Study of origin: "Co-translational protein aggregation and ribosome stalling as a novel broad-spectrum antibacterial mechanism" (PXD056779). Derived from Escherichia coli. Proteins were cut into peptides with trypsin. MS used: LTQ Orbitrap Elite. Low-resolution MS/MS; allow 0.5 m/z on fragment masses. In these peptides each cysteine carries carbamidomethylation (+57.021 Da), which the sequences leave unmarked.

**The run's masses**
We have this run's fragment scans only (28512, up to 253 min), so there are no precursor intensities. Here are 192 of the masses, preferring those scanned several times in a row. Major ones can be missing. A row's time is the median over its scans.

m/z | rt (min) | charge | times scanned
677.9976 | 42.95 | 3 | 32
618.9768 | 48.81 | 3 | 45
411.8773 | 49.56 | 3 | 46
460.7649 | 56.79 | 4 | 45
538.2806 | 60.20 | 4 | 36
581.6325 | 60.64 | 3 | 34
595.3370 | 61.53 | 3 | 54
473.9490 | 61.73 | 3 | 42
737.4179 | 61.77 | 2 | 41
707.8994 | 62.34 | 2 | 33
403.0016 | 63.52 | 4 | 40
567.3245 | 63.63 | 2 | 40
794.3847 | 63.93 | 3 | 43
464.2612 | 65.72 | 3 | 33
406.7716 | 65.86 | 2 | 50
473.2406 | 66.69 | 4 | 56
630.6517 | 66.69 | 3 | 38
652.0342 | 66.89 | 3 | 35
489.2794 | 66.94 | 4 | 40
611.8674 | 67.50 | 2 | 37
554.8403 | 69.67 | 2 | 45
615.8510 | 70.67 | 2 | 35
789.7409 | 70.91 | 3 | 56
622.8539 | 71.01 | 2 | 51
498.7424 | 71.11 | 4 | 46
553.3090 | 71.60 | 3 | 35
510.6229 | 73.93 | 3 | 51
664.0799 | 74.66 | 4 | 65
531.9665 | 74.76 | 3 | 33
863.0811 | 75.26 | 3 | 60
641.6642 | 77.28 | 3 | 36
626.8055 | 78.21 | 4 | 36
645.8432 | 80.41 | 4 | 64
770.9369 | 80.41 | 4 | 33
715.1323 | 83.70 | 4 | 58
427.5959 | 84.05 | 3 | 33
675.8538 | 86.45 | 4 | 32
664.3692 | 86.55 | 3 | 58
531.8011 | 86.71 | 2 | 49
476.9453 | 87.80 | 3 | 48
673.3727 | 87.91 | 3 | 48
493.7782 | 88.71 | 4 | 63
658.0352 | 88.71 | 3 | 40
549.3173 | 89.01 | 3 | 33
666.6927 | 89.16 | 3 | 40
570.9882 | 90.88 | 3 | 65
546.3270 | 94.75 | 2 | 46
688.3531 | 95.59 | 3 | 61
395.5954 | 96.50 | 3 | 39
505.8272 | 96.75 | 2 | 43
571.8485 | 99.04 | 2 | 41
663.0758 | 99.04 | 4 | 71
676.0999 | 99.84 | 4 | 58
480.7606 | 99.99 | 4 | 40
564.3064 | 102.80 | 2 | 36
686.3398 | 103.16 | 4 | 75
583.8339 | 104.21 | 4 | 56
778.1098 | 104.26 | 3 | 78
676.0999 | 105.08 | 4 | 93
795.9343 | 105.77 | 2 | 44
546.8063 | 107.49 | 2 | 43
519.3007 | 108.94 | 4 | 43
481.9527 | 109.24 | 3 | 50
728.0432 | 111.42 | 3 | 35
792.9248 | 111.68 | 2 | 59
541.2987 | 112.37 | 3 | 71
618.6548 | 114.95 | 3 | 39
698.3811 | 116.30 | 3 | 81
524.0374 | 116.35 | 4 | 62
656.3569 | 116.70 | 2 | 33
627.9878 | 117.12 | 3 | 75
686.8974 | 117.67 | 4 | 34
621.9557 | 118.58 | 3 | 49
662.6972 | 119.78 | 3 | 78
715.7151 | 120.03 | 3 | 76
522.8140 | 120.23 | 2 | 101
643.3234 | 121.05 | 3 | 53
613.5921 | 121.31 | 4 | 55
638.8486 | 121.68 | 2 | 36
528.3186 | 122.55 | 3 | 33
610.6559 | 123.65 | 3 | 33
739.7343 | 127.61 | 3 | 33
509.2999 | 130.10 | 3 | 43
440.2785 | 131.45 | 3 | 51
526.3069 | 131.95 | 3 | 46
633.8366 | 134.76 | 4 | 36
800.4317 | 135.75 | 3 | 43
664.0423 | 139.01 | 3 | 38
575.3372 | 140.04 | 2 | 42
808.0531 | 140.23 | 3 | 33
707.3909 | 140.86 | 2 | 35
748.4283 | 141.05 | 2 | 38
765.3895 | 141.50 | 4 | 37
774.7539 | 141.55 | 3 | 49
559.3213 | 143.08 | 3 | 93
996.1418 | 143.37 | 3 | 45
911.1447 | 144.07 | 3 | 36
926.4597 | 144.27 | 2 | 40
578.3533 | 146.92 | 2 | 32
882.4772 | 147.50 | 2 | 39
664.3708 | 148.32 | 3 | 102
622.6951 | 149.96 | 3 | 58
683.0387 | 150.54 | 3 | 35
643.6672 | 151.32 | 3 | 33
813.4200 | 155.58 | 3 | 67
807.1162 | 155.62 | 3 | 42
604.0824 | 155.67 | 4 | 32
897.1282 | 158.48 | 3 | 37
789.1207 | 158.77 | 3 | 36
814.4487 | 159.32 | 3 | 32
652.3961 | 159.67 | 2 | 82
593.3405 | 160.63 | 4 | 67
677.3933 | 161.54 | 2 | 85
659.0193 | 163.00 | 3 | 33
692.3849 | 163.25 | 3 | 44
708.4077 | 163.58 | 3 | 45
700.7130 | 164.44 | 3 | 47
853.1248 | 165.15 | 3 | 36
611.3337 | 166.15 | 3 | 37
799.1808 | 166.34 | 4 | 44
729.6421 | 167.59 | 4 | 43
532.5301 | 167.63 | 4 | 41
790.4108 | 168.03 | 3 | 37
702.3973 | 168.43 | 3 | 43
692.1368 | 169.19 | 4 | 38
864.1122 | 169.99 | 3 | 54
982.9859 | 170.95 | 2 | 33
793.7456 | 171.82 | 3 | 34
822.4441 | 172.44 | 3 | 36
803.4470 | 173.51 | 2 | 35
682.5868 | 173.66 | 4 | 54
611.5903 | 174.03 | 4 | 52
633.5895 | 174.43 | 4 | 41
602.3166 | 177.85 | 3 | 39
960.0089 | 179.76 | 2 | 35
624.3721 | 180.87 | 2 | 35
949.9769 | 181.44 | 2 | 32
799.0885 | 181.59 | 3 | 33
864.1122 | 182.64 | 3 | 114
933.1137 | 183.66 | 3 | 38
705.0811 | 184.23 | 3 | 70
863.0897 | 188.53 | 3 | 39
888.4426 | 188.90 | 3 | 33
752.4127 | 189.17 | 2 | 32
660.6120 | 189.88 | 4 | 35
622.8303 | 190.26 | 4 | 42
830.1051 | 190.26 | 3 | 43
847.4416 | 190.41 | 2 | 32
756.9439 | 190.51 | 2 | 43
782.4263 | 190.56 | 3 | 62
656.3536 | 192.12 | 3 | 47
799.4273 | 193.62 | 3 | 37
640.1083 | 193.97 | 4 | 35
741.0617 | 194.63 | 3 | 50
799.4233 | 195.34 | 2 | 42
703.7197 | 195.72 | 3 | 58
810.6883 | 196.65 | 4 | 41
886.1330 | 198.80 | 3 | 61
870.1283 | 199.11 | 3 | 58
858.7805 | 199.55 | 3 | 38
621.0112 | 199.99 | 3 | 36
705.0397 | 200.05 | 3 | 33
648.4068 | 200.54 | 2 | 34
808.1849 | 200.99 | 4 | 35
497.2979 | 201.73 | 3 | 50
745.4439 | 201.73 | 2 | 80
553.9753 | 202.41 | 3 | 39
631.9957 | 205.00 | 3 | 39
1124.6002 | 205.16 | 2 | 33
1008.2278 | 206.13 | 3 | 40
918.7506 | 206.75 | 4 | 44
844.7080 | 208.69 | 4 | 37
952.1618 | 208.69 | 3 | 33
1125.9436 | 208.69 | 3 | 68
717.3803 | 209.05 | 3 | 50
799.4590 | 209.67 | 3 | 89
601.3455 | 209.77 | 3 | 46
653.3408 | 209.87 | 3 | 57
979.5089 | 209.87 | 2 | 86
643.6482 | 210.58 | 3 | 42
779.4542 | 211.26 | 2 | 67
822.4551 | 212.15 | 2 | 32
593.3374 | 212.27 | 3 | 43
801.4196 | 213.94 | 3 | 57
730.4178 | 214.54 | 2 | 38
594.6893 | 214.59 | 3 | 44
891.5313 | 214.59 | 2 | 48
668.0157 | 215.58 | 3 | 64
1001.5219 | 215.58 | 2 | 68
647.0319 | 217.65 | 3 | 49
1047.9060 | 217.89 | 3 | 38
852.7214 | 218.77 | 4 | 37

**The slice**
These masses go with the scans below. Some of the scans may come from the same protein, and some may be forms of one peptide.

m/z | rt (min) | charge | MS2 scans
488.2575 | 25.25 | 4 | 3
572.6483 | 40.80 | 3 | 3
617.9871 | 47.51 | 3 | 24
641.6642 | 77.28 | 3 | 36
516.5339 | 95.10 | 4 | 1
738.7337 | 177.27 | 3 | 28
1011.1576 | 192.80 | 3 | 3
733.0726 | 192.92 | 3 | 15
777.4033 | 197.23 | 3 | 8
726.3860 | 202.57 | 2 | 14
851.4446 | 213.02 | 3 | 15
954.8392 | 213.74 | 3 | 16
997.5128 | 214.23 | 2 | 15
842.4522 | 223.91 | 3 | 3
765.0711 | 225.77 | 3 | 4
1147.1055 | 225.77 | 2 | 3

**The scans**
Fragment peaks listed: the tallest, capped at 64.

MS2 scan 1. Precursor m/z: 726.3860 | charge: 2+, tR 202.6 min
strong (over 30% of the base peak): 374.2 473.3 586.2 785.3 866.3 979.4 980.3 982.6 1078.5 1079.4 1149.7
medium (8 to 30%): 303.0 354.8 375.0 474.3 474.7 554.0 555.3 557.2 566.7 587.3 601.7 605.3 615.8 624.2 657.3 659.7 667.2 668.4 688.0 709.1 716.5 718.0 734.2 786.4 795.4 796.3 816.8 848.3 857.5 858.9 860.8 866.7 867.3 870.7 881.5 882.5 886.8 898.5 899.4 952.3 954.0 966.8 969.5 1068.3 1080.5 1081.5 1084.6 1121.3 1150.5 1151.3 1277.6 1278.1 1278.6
Proposed peptide: GFYDAIQALVAQR - 0.99
From: Phosphoribosylformylglycinamidine synthase (purL, Q8XA46)
Ions assigned:
303.0 y2
374.2 y3
473.3 y4
586.2 y5
657.3 y6
785.3 y7
898.5 y8
969.5 y9
1084.6 y10
554.0 b5
667.2 b6
795.4 b7
866.3 b8
979.4 b9
1078.5 b10
1149.7 b11
1277.6 b12
848.3 b8-18
474.3 y4 M+1
587.3 y5 M+1
786.4 y7 M+1
980.3 b9 M+1
1150.5 b11 M+1

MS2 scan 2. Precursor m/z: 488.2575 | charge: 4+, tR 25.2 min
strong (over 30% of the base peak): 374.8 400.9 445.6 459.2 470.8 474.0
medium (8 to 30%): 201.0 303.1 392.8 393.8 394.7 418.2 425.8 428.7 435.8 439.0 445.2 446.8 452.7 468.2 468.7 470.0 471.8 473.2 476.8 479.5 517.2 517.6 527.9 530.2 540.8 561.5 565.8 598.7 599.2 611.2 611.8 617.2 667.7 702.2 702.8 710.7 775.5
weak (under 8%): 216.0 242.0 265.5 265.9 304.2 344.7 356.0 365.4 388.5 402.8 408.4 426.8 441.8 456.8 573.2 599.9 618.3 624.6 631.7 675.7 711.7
Proposed peptide: VHQGYDHRGVALSAGVQR - 0.99
From: Phosphoenolpyruvate synthase (ppsA, P23538)
Ions assigned:
303.1 y2
459.2 y4
530.2 y5
265.9 y5^2
479.5 y10^2
611.2 b11^2
445.6 b12^3
617.2 y6 or y12-18^2

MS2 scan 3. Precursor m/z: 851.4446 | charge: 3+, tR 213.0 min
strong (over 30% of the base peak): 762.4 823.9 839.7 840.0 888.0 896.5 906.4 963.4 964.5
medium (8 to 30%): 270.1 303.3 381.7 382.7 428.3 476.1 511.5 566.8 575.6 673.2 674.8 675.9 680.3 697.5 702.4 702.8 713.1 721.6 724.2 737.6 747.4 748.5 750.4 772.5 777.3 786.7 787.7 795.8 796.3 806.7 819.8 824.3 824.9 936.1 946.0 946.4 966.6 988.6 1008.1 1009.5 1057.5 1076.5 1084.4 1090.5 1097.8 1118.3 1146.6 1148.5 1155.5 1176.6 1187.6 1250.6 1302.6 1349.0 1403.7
Proposed peptide: LDTTKGVLFLVDTWGGSPFNAASR - 0.90
From: PTS system mannose-specific EIIAB component (manX, P69799)
Ions assigned:
762.4 y7
381.7 y7^2
906.4 y9
963.4 y10
1250.6 y12
1187.6 b11
1302.6 b12
1403.7 b13
702.4 b13^2
795.8 b14^2
823.9 b15^2
946.4 y10-17
964.5 y10 M+1

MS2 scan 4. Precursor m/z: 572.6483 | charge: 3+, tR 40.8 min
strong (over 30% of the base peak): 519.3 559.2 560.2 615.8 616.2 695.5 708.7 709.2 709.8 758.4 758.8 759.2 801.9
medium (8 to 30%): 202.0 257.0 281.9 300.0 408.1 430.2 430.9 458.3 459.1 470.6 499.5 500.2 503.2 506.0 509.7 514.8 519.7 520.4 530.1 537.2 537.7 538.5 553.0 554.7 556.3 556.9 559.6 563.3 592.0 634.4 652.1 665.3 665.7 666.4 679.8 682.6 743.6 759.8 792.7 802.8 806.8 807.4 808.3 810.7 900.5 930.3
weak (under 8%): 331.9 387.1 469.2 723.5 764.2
Proposed peptide: LSVSVLVEEDGKRER - 0.99
From: Metalloprotease TldD (tldD, P0AGG8)
Ions assigned:
509.7 y8^2
559.2 y9^2
615.8 y10^2
665.7 y11^2
708.7 y12^2
758.4 y13^2
801.9 y14^2
387.1 b4
469.2 b5-17

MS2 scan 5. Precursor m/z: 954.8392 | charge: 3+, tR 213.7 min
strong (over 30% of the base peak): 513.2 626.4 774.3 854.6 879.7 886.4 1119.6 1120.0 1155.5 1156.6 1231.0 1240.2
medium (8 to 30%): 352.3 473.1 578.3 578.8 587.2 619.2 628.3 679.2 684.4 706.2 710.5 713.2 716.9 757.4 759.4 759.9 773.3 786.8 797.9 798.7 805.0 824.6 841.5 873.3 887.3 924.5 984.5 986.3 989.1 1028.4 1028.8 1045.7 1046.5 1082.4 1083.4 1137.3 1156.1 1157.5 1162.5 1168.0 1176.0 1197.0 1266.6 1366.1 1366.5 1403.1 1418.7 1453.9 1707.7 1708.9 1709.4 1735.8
Proposed peptide: IAAEGALPYPPGVLCVVPGEVWGGAVQR - 0.90
From: Constitutive ornithine decarboxylase (speC, P21169)
Ions assigned:
473.1 y4
587.2 y6
773.3 y7
1155.5 y11
578.3 y11^2
757.4 y14^2
989.1 y19^2
1176.0 y22^2
513.2 b6
626.4 b7
886.4 b9
854.6 b17^2
1045.7 b21^2
1231.0 b25^2
1708.9 y16-17
1366.1 y27-18^2
805.0 b16^2 or y15-18^2
1707.7 b17 or y16-18
887.3 b9 M+1

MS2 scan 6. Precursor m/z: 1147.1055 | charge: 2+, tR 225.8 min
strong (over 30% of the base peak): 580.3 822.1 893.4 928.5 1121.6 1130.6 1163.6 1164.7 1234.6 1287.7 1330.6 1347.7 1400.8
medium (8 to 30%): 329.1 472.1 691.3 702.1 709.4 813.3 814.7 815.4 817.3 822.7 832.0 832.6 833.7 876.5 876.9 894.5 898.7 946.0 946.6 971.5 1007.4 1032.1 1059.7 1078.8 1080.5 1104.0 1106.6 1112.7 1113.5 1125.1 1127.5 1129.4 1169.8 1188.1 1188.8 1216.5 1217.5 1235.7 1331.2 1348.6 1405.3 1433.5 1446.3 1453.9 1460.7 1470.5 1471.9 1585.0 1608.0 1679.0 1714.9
Proposed peptide: ISWADLFILAGNVALENSGFR - 0.99
From: Catalase-peroxidase 1 (katG1, Q7A978) (or a close relative)
Ions assigned:
580.3 y5
709.4 y6
893.4 y8
1106.6 y10
1163.6 y11
1234.6 y12
1347.7 y13
1460.7 y14
1608.0 y15
946.6 b8
1059.7 b9
1130.6 b10
1400.8 b13
1471.9 b14
1585.0 b15
691.3 y6-18
876.5 y8-17
815.4 b7-18
928.5 b8-18
1112.7 b10-18
894.5 y8 M+1
1164.7 y11 M+1
1235.7 y12 M+1
1348.6 y13 M+1

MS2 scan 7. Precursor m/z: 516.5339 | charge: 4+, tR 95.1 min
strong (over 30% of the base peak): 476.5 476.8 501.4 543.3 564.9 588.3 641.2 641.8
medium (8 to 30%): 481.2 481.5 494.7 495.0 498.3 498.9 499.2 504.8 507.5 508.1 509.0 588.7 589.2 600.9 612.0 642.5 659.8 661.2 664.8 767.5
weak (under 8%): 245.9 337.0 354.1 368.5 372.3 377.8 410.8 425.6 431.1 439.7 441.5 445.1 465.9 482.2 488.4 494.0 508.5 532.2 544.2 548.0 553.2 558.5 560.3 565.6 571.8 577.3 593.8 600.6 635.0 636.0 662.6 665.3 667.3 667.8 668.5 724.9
Proposed peptide: AASAAGLSIHVPFAPGRVDAR - 0.95
From: Catalase-peroxidase 1 (katG1, Q7A978) (or a close relative)
Ions assigned:
495.0 y9^2
543.3 y10^2
661.2 y12^2
508.1 y14^3
564.9 y16^3
588.7 y17^3
641.2 y19^3
664.8 y20^3
372.3 b5
612.0 b13^2

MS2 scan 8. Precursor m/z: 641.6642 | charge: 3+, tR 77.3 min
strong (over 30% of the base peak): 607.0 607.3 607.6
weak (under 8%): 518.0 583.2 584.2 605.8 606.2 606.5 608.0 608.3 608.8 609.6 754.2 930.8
Proposed peptide: unassigned

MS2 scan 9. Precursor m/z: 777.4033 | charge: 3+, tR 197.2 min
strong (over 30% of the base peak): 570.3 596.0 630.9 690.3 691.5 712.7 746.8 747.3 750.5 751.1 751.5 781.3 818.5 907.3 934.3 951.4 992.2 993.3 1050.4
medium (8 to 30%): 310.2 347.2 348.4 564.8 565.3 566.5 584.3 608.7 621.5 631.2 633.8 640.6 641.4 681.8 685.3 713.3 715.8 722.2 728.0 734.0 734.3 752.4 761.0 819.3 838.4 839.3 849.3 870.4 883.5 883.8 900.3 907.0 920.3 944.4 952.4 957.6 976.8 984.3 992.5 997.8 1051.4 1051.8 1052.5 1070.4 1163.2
Proposed peptide: VQTQEHAIYPLVISWFADGR - 0.99
From: Phosphoribosylglycinamide formyltransferase (purN, P08179)
Ions assigned:
347.2 y3
565.3 y5
751.1 y6
838.4 y7
951.4 y8
1050.4 y9
630.9 y11^2
712.7 y12^2
1051.8 y18^2
907.3 b8
1070.4 b9
584.3 b10^2
640.6 b11^2
690.3 b12^2
746.8 b13^2
883.5 b15^2
781.3 b14-18^2
992.5 b17^2 or y17-18^2
952.4 y8 M+1
1051.4 y9 M+1

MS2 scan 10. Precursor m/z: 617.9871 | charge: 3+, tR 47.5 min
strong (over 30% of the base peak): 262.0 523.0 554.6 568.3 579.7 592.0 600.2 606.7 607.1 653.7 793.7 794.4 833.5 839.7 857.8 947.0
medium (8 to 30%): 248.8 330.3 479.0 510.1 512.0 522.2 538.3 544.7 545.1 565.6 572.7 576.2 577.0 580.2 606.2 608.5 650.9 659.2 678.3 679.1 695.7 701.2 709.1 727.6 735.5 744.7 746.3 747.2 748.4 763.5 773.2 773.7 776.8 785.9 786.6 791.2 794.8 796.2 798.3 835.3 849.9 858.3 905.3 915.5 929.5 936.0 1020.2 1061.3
Proposed peptide: HQVALEINNSSFLHSR - 0.99
From: Probable phosphatase YcdX (ycdX, Q8X9J6)
Ions assigned:
262.0 y2
659.2 y5
330.3 y5^2
746.3 y6
833.5 y7
1061.3 y9
793.7 y14^2
857.8 y15^2
678.3 b6
905.3 b8
510.1 b9^2
727.6 b13^2
839.7 b15^2
544.7 b10-18^2

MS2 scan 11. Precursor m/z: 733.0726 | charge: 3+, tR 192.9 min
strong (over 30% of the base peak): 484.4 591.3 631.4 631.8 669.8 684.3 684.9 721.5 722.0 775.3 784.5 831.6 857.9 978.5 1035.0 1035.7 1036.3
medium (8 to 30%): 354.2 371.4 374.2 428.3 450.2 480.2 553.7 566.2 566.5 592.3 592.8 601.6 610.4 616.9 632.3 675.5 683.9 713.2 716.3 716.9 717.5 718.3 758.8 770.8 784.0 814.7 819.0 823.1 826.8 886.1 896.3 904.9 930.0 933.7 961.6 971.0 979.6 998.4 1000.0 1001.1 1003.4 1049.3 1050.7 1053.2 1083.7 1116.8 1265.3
Proposed peptide: KADLYDKVSQAFTVFLPVR - 0.99
From: GMP synthase [glutamine-hydrolyzing] (guaA, P64295)
Ions assigned:
371.4 y3
484.4 y4
631.4 y5
831.6 y7
978.5 y8
1035.0 y18^2
428.3 b4
591.3 b5
610.4 b11^2
684.3 b12^2
784.0 b14^2
857.9 b15^2
961.6 y8-17
354.2 b6^2 or y3-17
592.3 b5 M+1
979.6 y8 M+1

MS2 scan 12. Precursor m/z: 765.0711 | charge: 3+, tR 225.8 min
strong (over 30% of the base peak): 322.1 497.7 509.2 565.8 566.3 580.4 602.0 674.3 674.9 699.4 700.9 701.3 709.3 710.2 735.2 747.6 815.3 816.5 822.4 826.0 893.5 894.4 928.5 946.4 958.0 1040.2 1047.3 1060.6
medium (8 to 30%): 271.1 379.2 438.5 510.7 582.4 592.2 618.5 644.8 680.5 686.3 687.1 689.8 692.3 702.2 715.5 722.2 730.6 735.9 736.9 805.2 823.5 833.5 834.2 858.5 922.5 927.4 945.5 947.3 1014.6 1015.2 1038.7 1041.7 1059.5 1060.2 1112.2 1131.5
The same neutral mass as scan 6, in a different charge state and at about the same time. The peaks in common include scan 6's b8, b9, y5, y6 and y8.
Proposed peptide: ISWADLFILAGNVALENSGFR - 0.99
From: Catalase-peroxidase 1 (katG1, Q7A978) (or a close relative)
Ions assigned:
322.1 y2
379.2 y3
580.4 y5
709.3 y6
822.4 y7
893.5 y8
582.4 y11^2
674.3 y13^2
1047.3 y19^2
686.3 b6
833.5 b7
946.4 b8
1059.5 b9
565.8 b10^2
700.9 b13^2
736.9 b14^2
958.0 b18^2
1060.2 b20^2
710.2 y6 M+1
823.5 y7 M+1
894.4 y8 M+1
947.3 b8 M+1

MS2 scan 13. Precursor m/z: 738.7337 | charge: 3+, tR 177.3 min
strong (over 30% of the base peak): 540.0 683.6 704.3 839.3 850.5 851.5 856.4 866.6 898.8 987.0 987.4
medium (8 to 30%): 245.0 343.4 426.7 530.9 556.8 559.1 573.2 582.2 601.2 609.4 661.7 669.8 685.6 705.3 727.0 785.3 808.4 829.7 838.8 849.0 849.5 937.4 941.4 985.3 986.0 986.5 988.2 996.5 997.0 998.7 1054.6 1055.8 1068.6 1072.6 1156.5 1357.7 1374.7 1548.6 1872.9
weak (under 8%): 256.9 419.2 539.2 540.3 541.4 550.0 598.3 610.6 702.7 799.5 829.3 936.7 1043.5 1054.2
Proposed peptide: ELQKEGIYVTGFFYPVVPK - 0.99
From: 2-amino-3-ketobutyrate coenzyme A ligase (kbl, P0AB78)
Ions assigned:
539.2 y5
702.7 y6
849.5 y7
996.5 y8
987.0 y17^2
530.9 b9^2
683.6 b12^2
838.8 b14^2
936.7 b16^2
986.0 b17^2
829.7 b14-18^2
343.4 b6^2 or y3
601.2 b11-18^2 or b11-17^2
685.6 b6 or y6-17

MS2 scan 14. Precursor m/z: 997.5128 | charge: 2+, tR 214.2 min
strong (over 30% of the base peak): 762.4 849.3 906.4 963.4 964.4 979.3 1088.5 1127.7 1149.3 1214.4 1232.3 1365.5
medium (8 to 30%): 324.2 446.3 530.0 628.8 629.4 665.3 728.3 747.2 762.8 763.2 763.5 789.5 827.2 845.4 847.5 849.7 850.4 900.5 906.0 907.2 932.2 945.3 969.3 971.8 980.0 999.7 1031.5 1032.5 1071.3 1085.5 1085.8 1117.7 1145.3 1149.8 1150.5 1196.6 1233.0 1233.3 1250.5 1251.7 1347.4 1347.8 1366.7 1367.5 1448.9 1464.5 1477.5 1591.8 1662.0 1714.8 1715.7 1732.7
Compared with scan 3, this peptide measures about 558.30 Da lighter. Recurring here: scan 3's y7, y9, y10 and y12. Moved by the same mass: that scan's b11 to 629.4 (b6 here), b13 to 845.4 (b8 here).
Proposed peptide: GVLFLVDTWGGSPFNAASR - 0.99
From: PTS system mannose-specific EIIAB component (manX, P69799)
Ions assigned:
665.3 y6
762.4 y7
849.3 y8
906.4 y9
963.4 y10
1149.3 y11
1250.5 y12
1365.5 y13
1464.5 y14
789.5 y15^2
629.4 b6
845.4 b8
1031.5 b9
1088.5 b10
1145.3 b11
1232.3 b12
1732.7 b17
945.3 y10-18
1714.8 b17-18
1715.7 b17-17
964.4 y10 M+1
1032.5 b9 M+1
1251.7 y12 M+1
1366.7 y13 M+1

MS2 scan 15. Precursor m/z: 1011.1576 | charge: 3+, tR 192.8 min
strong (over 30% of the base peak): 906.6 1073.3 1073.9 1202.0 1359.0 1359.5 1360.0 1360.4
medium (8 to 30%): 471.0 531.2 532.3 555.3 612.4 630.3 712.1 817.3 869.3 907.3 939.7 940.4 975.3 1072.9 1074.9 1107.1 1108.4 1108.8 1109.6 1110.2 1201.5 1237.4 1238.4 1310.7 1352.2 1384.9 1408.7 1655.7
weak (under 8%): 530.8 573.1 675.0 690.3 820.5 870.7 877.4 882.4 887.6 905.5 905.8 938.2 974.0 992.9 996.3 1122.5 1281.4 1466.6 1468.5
Proposed peptide: SQVPFAWAPGWNSPQAWNKFQDEVGGK - 0.90
From: NADH-quinone oxidoreductase subunit G (nuoG, Q8XCX2)
Ions assigned:
996.3 y17^2
1073.3 y19^2
1108.8 y20^2
1202.0 y21^2
1237.4 y22^2
1310.7 y23^2
1359.5 y24^2
906.6 y24^3
1408.7 y25^2
939.7 y25^3
630.3 b6
887.6 b8
612.4 b6-18
869.3 b8-18

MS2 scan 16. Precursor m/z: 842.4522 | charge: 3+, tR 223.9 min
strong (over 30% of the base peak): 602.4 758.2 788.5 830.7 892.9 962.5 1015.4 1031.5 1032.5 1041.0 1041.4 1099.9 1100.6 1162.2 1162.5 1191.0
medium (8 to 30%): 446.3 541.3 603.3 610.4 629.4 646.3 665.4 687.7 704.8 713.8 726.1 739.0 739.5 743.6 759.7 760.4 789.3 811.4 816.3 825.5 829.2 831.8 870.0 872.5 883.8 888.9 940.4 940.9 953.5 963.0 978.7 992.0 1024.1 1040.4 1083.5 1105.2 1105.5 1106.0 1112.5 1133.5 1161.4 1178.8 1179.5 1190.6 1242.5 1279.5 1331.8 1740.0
Proposed peptide: IFTQGVILNIFTFDQWGVELGK - 0.99
From: Glucose-6-phosphate isomerase (pgi, P0A6T2)
Ions assigned:
446.3 y4
602.4 y6
788.5 y7
1031.5 y9
1178.8 y10
1279.5 y11
713.8 y12^2
940.4 y16^2
1133.5 y20^2
646.3 b6
872.5 b8
1099.9 b10
962.5 b16^2
1041.0 b18^2
1105.2 b19^2
1190.6 b21^2
629.4 b6-17
665.4 b12-18^2
739.0 b13-18^2
603.3 y6 M+1
789.3 y7 M+1

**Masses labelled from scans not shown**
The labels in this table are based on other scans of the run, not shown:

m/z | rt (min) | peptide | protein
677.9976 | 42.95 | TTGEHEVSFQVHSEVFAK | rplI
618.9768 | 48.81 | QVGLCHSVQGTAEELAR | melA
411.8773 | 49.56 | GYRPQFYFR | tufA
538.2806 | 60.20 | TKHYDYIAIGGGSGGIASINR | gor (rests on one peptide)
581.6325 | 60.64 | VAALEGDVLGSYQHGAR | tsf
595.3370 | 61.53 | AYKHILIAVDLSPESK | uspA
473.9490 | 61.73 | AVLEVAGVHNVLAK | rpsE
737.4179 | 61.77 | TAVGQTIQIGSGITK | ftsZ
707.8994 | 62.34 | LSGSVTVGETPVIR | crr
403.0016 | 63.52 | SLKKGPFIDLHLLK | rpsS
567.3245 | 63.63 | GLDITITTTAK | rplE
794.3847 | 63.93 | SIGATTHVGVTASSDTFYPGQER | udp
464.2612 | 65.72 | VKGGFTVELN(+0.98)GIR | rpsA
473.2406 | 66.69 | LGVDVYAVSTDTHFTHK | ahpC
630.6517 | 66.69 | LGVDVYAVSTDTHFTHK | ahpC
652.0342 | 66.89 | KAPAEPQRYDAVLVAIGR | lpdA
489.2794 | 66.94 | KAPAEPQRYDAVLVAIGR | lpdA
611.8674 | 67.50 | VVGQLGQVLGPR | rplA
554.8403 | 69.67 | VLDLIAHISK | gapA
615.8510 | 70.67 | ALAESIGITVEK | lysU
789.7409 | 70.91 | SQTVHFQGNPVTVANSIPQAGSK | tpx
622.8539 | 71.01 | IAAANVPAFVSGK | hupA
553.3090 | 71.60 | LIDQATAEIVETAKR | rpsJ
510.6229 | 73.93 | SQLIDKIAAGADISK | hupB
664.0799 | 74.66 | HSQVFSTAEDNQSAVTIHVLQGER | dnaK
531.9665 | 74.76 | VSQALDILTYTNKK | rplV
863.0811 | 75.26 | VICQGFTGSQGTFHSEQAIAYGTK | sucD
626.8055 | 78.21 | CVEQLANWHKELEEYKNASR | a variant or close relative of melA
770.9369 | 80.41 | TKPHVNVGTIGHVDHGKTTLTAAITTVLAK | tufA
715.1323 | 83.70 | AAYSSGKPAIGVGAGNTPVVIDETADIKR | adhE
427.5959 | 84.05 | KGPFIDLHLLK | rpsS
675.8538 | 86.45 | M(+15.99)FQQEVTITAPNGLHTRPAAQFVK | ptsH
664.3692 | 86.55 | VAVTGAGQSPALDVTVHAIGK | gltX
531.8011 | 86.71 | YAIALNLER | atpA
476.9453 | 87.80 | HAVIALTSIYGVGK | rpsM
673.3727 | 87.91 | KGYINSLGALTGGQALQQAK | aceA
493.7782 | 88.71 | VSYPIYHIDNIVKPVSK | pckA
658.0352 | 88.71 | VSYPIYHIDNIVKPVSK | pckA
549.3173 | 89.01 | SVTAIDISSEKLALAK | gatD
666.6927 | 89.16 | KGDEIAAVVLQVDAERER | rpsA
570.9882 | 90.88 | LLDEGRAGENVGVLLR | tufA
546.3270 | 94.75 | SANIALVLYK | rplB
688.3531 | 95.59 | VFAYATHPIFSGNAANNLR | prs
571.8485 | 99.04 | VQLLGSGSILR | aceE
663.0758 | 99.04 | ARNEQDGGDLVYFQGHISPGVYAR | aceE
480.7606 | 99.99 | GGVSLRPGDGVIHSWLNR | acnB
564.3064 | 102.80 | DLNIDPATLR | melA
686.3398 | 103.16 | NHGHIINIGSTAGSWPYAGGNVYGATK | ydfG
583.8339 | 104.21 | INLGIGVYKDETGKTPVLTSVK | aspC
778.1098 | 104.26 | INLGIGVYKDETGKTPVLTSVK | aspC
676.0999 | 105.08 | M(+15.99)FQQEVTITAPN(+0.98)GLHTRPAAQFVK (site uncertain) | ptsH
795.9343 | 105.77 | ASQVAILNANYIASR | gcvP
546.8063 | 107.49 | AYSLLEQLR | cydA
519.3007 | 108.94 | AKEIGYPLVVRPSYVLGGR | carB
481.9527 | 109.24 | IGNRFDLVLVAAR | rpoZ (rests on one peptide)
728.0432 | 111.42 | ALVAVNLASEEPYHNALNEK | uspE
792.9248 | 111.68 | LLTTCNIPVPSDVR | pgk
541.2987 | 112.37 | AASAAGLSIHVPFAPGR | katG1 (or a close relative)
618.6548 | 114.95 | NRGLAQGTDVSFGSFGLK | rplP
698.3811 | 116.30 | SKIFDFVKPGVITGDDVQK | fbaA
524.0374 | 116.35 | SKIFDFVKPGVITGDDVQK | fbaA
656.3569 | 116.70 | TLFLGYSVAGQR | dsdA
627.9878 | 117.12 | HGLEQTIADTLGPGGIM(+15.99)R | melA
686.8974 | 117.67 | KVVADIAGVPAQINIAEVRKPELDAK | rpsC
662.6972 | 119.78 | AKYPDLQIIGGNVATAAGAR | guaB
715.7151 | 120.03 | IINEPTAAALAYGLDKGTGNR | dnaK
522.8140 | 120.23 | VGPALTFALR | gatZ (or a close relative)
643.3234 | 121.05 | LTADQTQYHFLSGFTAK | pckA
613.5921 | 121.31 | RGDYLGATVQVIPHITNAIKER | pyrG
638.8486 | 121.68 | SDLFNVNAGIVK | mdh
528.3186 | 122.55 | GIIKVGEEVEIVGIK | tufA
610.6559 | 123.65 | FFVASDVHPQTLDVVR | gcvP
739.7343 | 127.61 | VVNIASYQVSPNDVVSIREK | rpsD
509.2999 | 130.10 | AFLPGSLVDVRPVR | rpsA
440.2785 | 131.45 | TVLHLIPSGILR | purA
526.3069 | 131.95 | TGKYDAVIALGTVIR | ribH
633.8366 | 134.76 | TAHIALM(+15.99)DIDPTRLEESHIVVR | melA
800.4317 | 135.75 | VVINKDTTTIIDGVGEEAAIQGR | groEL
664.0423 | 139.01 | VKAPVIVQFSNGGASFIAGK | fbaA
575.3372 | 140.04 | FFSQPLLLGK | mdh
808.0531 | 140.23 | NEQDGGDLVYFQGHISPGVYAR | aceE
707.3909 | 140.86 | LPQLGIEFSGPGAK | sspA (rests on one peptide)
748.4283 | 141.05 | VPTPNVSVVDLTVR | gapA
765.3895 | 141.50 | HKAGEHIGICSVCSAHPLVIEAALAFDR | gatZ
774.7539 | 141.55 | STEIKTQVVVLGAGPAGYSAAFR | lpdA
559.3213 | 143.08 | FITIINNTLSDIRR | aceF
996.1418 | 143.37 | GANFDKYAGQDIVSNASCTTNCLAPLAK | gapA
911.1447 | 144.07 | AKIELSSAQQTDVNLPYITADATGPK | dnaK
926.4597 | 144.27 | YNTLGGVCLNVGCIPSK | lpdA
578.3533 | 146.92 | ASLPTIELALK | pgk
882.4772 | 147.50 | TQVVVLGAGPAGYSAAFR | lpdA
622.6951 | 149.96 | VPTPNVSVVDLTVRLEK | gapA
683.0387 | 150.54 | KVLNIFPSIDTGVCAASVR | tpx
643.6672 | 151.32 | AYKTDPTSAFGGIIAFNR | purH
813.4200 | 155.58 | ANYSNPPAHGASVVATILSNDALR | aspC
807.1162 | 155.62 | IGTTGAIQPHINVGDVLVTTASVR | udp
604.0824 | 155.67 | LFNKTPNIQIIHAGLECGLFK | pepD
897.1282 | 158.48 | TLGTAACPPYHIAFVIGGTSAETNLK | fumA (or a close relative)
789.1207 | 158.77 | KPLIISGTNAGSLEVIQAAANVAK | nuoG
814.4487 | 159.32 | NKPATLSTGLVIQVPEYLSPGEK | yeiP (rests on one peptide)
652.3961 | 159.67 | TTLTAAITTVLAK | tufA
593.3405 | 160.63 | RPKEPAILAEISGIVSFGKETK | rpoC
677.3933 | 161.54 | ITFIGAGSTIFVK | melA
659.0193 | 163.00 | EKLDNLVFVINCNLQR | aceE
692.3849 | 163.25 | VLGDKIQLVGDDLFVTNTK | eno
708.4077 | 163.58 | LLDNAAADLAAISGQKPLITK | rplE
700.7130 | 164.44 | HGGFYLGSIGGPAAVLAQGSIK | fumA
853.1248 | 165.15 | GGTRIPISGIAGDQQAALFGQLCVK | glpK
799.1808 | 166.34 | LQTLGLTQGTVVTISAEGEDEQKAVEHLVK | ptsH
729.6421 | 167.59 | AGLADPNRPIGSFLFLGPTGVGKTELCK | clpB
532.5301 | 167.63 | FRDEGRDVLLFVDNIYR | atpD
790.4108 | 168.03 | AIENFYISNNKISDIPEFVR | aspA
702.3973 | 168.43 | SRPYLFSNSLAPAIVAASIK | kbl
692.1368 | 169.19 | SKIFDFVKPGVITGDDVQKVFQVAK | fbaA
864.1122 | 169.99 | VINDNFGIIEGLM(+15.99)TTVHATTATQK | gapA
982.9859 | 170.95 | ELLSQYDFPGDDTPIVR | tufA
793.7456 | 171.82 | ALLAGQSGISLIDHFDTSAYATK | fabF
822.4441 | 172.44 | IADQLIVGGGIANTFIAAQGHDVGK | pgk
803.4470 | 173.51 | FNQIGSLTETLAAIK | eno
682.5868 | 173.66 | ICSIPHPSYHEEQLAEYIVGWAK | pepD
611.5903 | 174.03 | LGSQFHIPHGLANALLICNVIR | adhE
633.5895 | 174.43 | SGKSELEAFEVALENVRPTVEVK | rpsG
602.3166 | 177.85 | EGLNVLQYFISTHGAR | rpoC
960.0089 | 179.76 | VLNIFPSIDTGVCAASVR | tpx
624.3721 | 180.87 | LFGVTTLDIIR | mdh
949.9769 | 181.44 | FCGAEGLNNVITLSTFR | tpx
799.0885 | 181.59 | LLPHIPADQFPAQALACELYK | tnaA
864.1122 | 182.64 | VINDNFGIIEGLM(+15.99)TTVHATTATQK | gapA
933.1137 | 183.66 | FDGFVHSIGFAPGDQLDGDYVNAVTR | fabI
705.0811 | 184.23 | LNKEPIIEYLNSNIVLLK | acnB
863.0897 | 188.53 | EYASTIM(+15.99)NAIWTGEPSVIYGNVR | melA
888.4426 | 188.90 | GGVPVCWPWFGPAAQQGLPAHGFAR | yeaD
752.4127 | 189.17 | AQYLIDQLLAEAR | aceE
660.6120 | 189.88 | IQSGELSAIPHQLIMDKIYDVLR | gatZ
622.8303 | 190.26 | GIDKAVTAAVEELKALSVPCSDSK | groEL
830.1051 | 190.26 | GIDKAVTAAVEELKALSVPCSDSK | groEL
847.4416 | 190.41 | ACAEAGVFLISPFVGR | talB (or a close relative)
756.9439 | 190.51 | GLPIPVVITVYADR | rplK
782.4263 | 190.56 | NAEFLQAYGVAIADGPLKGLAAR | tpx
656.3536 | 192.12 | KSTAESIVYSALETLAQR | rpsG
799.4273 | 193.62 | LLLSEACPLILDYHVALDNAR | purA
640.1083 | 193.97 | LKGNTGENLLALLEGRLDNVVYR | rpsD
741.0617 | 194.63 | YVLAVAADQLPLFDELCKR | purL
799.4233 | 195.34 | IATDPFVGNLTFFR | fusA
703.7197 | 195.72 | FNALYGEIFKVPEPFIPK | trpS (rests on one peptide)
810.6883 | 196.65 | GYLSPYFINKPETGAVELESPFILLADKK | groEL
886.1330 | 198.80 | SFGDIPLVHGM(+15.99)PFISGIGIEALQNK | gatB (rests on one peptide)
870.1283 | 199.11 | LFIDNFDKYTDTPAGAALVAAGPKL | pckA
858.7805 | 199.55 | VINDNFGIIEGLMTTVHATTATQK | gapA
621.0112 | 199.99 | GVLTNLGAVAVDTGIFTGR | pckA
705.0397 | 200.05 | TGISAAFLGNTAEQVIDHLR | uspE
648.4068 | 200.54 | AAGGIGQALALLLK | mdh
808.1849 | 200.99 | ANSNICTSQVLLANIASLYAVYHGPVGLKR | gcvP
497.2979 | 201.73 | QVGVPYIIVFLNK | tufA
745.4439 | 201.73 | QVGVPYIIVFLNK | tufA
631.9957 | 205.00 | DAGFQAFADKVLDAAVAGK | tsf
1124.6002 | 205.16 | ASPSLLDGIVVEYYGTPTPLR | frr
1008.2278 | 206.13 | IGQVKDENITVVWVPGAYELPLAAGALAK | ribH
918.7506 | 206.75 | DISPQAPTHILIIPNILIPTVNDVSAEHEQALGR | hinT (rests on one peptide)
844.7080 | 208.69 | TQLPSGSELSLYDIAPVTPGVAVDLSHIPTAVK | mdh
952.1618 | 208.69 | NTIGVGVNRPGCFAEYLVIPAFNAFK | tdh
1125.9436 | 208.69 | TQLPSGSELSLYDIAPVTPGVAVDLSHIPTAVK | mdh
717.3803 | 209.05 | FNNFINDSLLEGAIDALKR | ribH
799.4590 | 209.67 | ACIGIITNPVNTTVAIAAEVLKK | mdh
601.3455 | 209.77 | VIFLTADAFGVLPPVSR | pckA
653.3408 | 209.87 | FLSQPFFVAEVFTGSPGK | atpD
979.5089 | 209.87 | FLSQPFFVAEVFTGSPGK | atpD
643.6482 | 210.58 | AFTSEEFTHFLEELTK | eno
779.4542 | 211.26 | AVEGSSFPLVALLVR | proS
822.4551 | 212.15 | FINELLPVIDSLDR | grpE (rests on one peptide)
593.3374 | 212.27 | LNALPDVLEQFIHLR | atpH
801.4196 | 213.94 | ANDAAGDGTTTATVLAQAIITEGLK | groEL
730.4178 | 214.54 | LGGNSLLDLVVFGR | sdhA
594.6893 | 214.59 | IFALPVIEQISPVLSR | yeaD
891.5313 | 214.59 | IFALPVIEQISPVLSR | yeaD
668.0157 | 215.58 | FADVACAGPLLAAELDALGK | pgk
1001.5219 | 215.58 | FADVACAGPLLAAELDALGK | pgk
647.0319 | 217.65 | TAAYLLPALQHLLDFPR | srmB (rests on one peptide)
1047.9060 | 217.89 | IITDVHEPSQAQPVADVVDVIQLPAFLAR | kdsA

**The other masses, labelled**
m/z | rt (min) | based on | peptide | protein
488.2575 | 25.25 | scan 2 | VHQGYDHRGVALSAGVQR | ppsA
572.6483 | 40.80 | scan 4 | LSVSVLVEEDGKRER | tldD
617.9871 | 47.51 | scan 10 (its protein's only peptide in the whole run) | HQVALEINNSSFLHSR | ycdX (rests on one peptide)
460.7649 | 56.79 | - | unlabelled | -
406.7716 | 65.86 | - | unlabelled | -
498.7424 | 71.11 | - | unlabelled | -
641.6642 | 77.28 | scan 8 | unlabelled | -
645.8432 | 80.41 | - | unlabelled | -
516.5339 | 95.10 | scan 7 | AASAAGLSIHVPFAPGRVDAR | katG1 (or a close relative)
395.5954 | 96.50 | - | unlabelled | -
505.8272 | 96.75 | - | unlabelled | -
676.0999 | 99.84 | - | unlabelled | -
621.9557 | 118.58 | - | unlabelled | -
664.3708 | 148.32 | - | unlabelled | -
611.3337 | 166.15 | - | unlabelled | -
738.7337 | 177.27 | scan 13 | ELQKEGIYVTGFFYPVVPK | kbl
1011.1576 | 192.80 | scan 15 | SQVPFAWAPGWNSPQAWNKFQDEVGGK | nuoG
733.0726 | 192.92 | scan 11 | KADLYDKVSQAFTVFLPVR | guaA
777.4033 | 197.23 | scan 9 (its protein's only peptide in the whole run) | VQTQEHAIYPLVISWFADGR | purN (rests on one peptide)
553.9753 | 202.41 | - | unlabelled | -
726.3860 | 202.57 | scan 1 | GFYDAIQALVAQR | purL
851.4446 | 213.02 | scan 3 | LDTTKGVLFLVDTWGGSPFNAASR | manX
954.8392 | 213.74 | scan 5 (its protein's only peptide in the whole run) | IAAEGALPYPPGVLCVVPGEVWGGAVQR | speC (rests on one peptide)
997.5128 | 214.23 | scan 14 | GVLFLVDTWGGSPFNAASR | manX
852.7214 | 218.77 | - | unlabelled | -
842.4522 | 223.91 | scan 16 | IFTQGVILNIFTFDQWGVELGK | pgi
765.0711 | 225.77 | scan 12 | ISWADLFILAGNVALENSGFR | katG1 (or a close relative)
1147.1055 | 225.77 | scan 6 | ISWADLFILAGNVALENSGFR | katG1 (or a close relative)

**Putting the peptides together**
- Scans 3 and 14: 2 peptides of PTS system mannose-specific EIIAB component (manX, P69799). These scans cover residues 56-79 of its 323 residues.
- Scans 6, 7 and 12: 2 peptides of Catalase-peroxidase 1 (katG1, Q7A978). These scans cover residues 157-177 and 540-560 of its 726 residues. Each could also come from a close relative.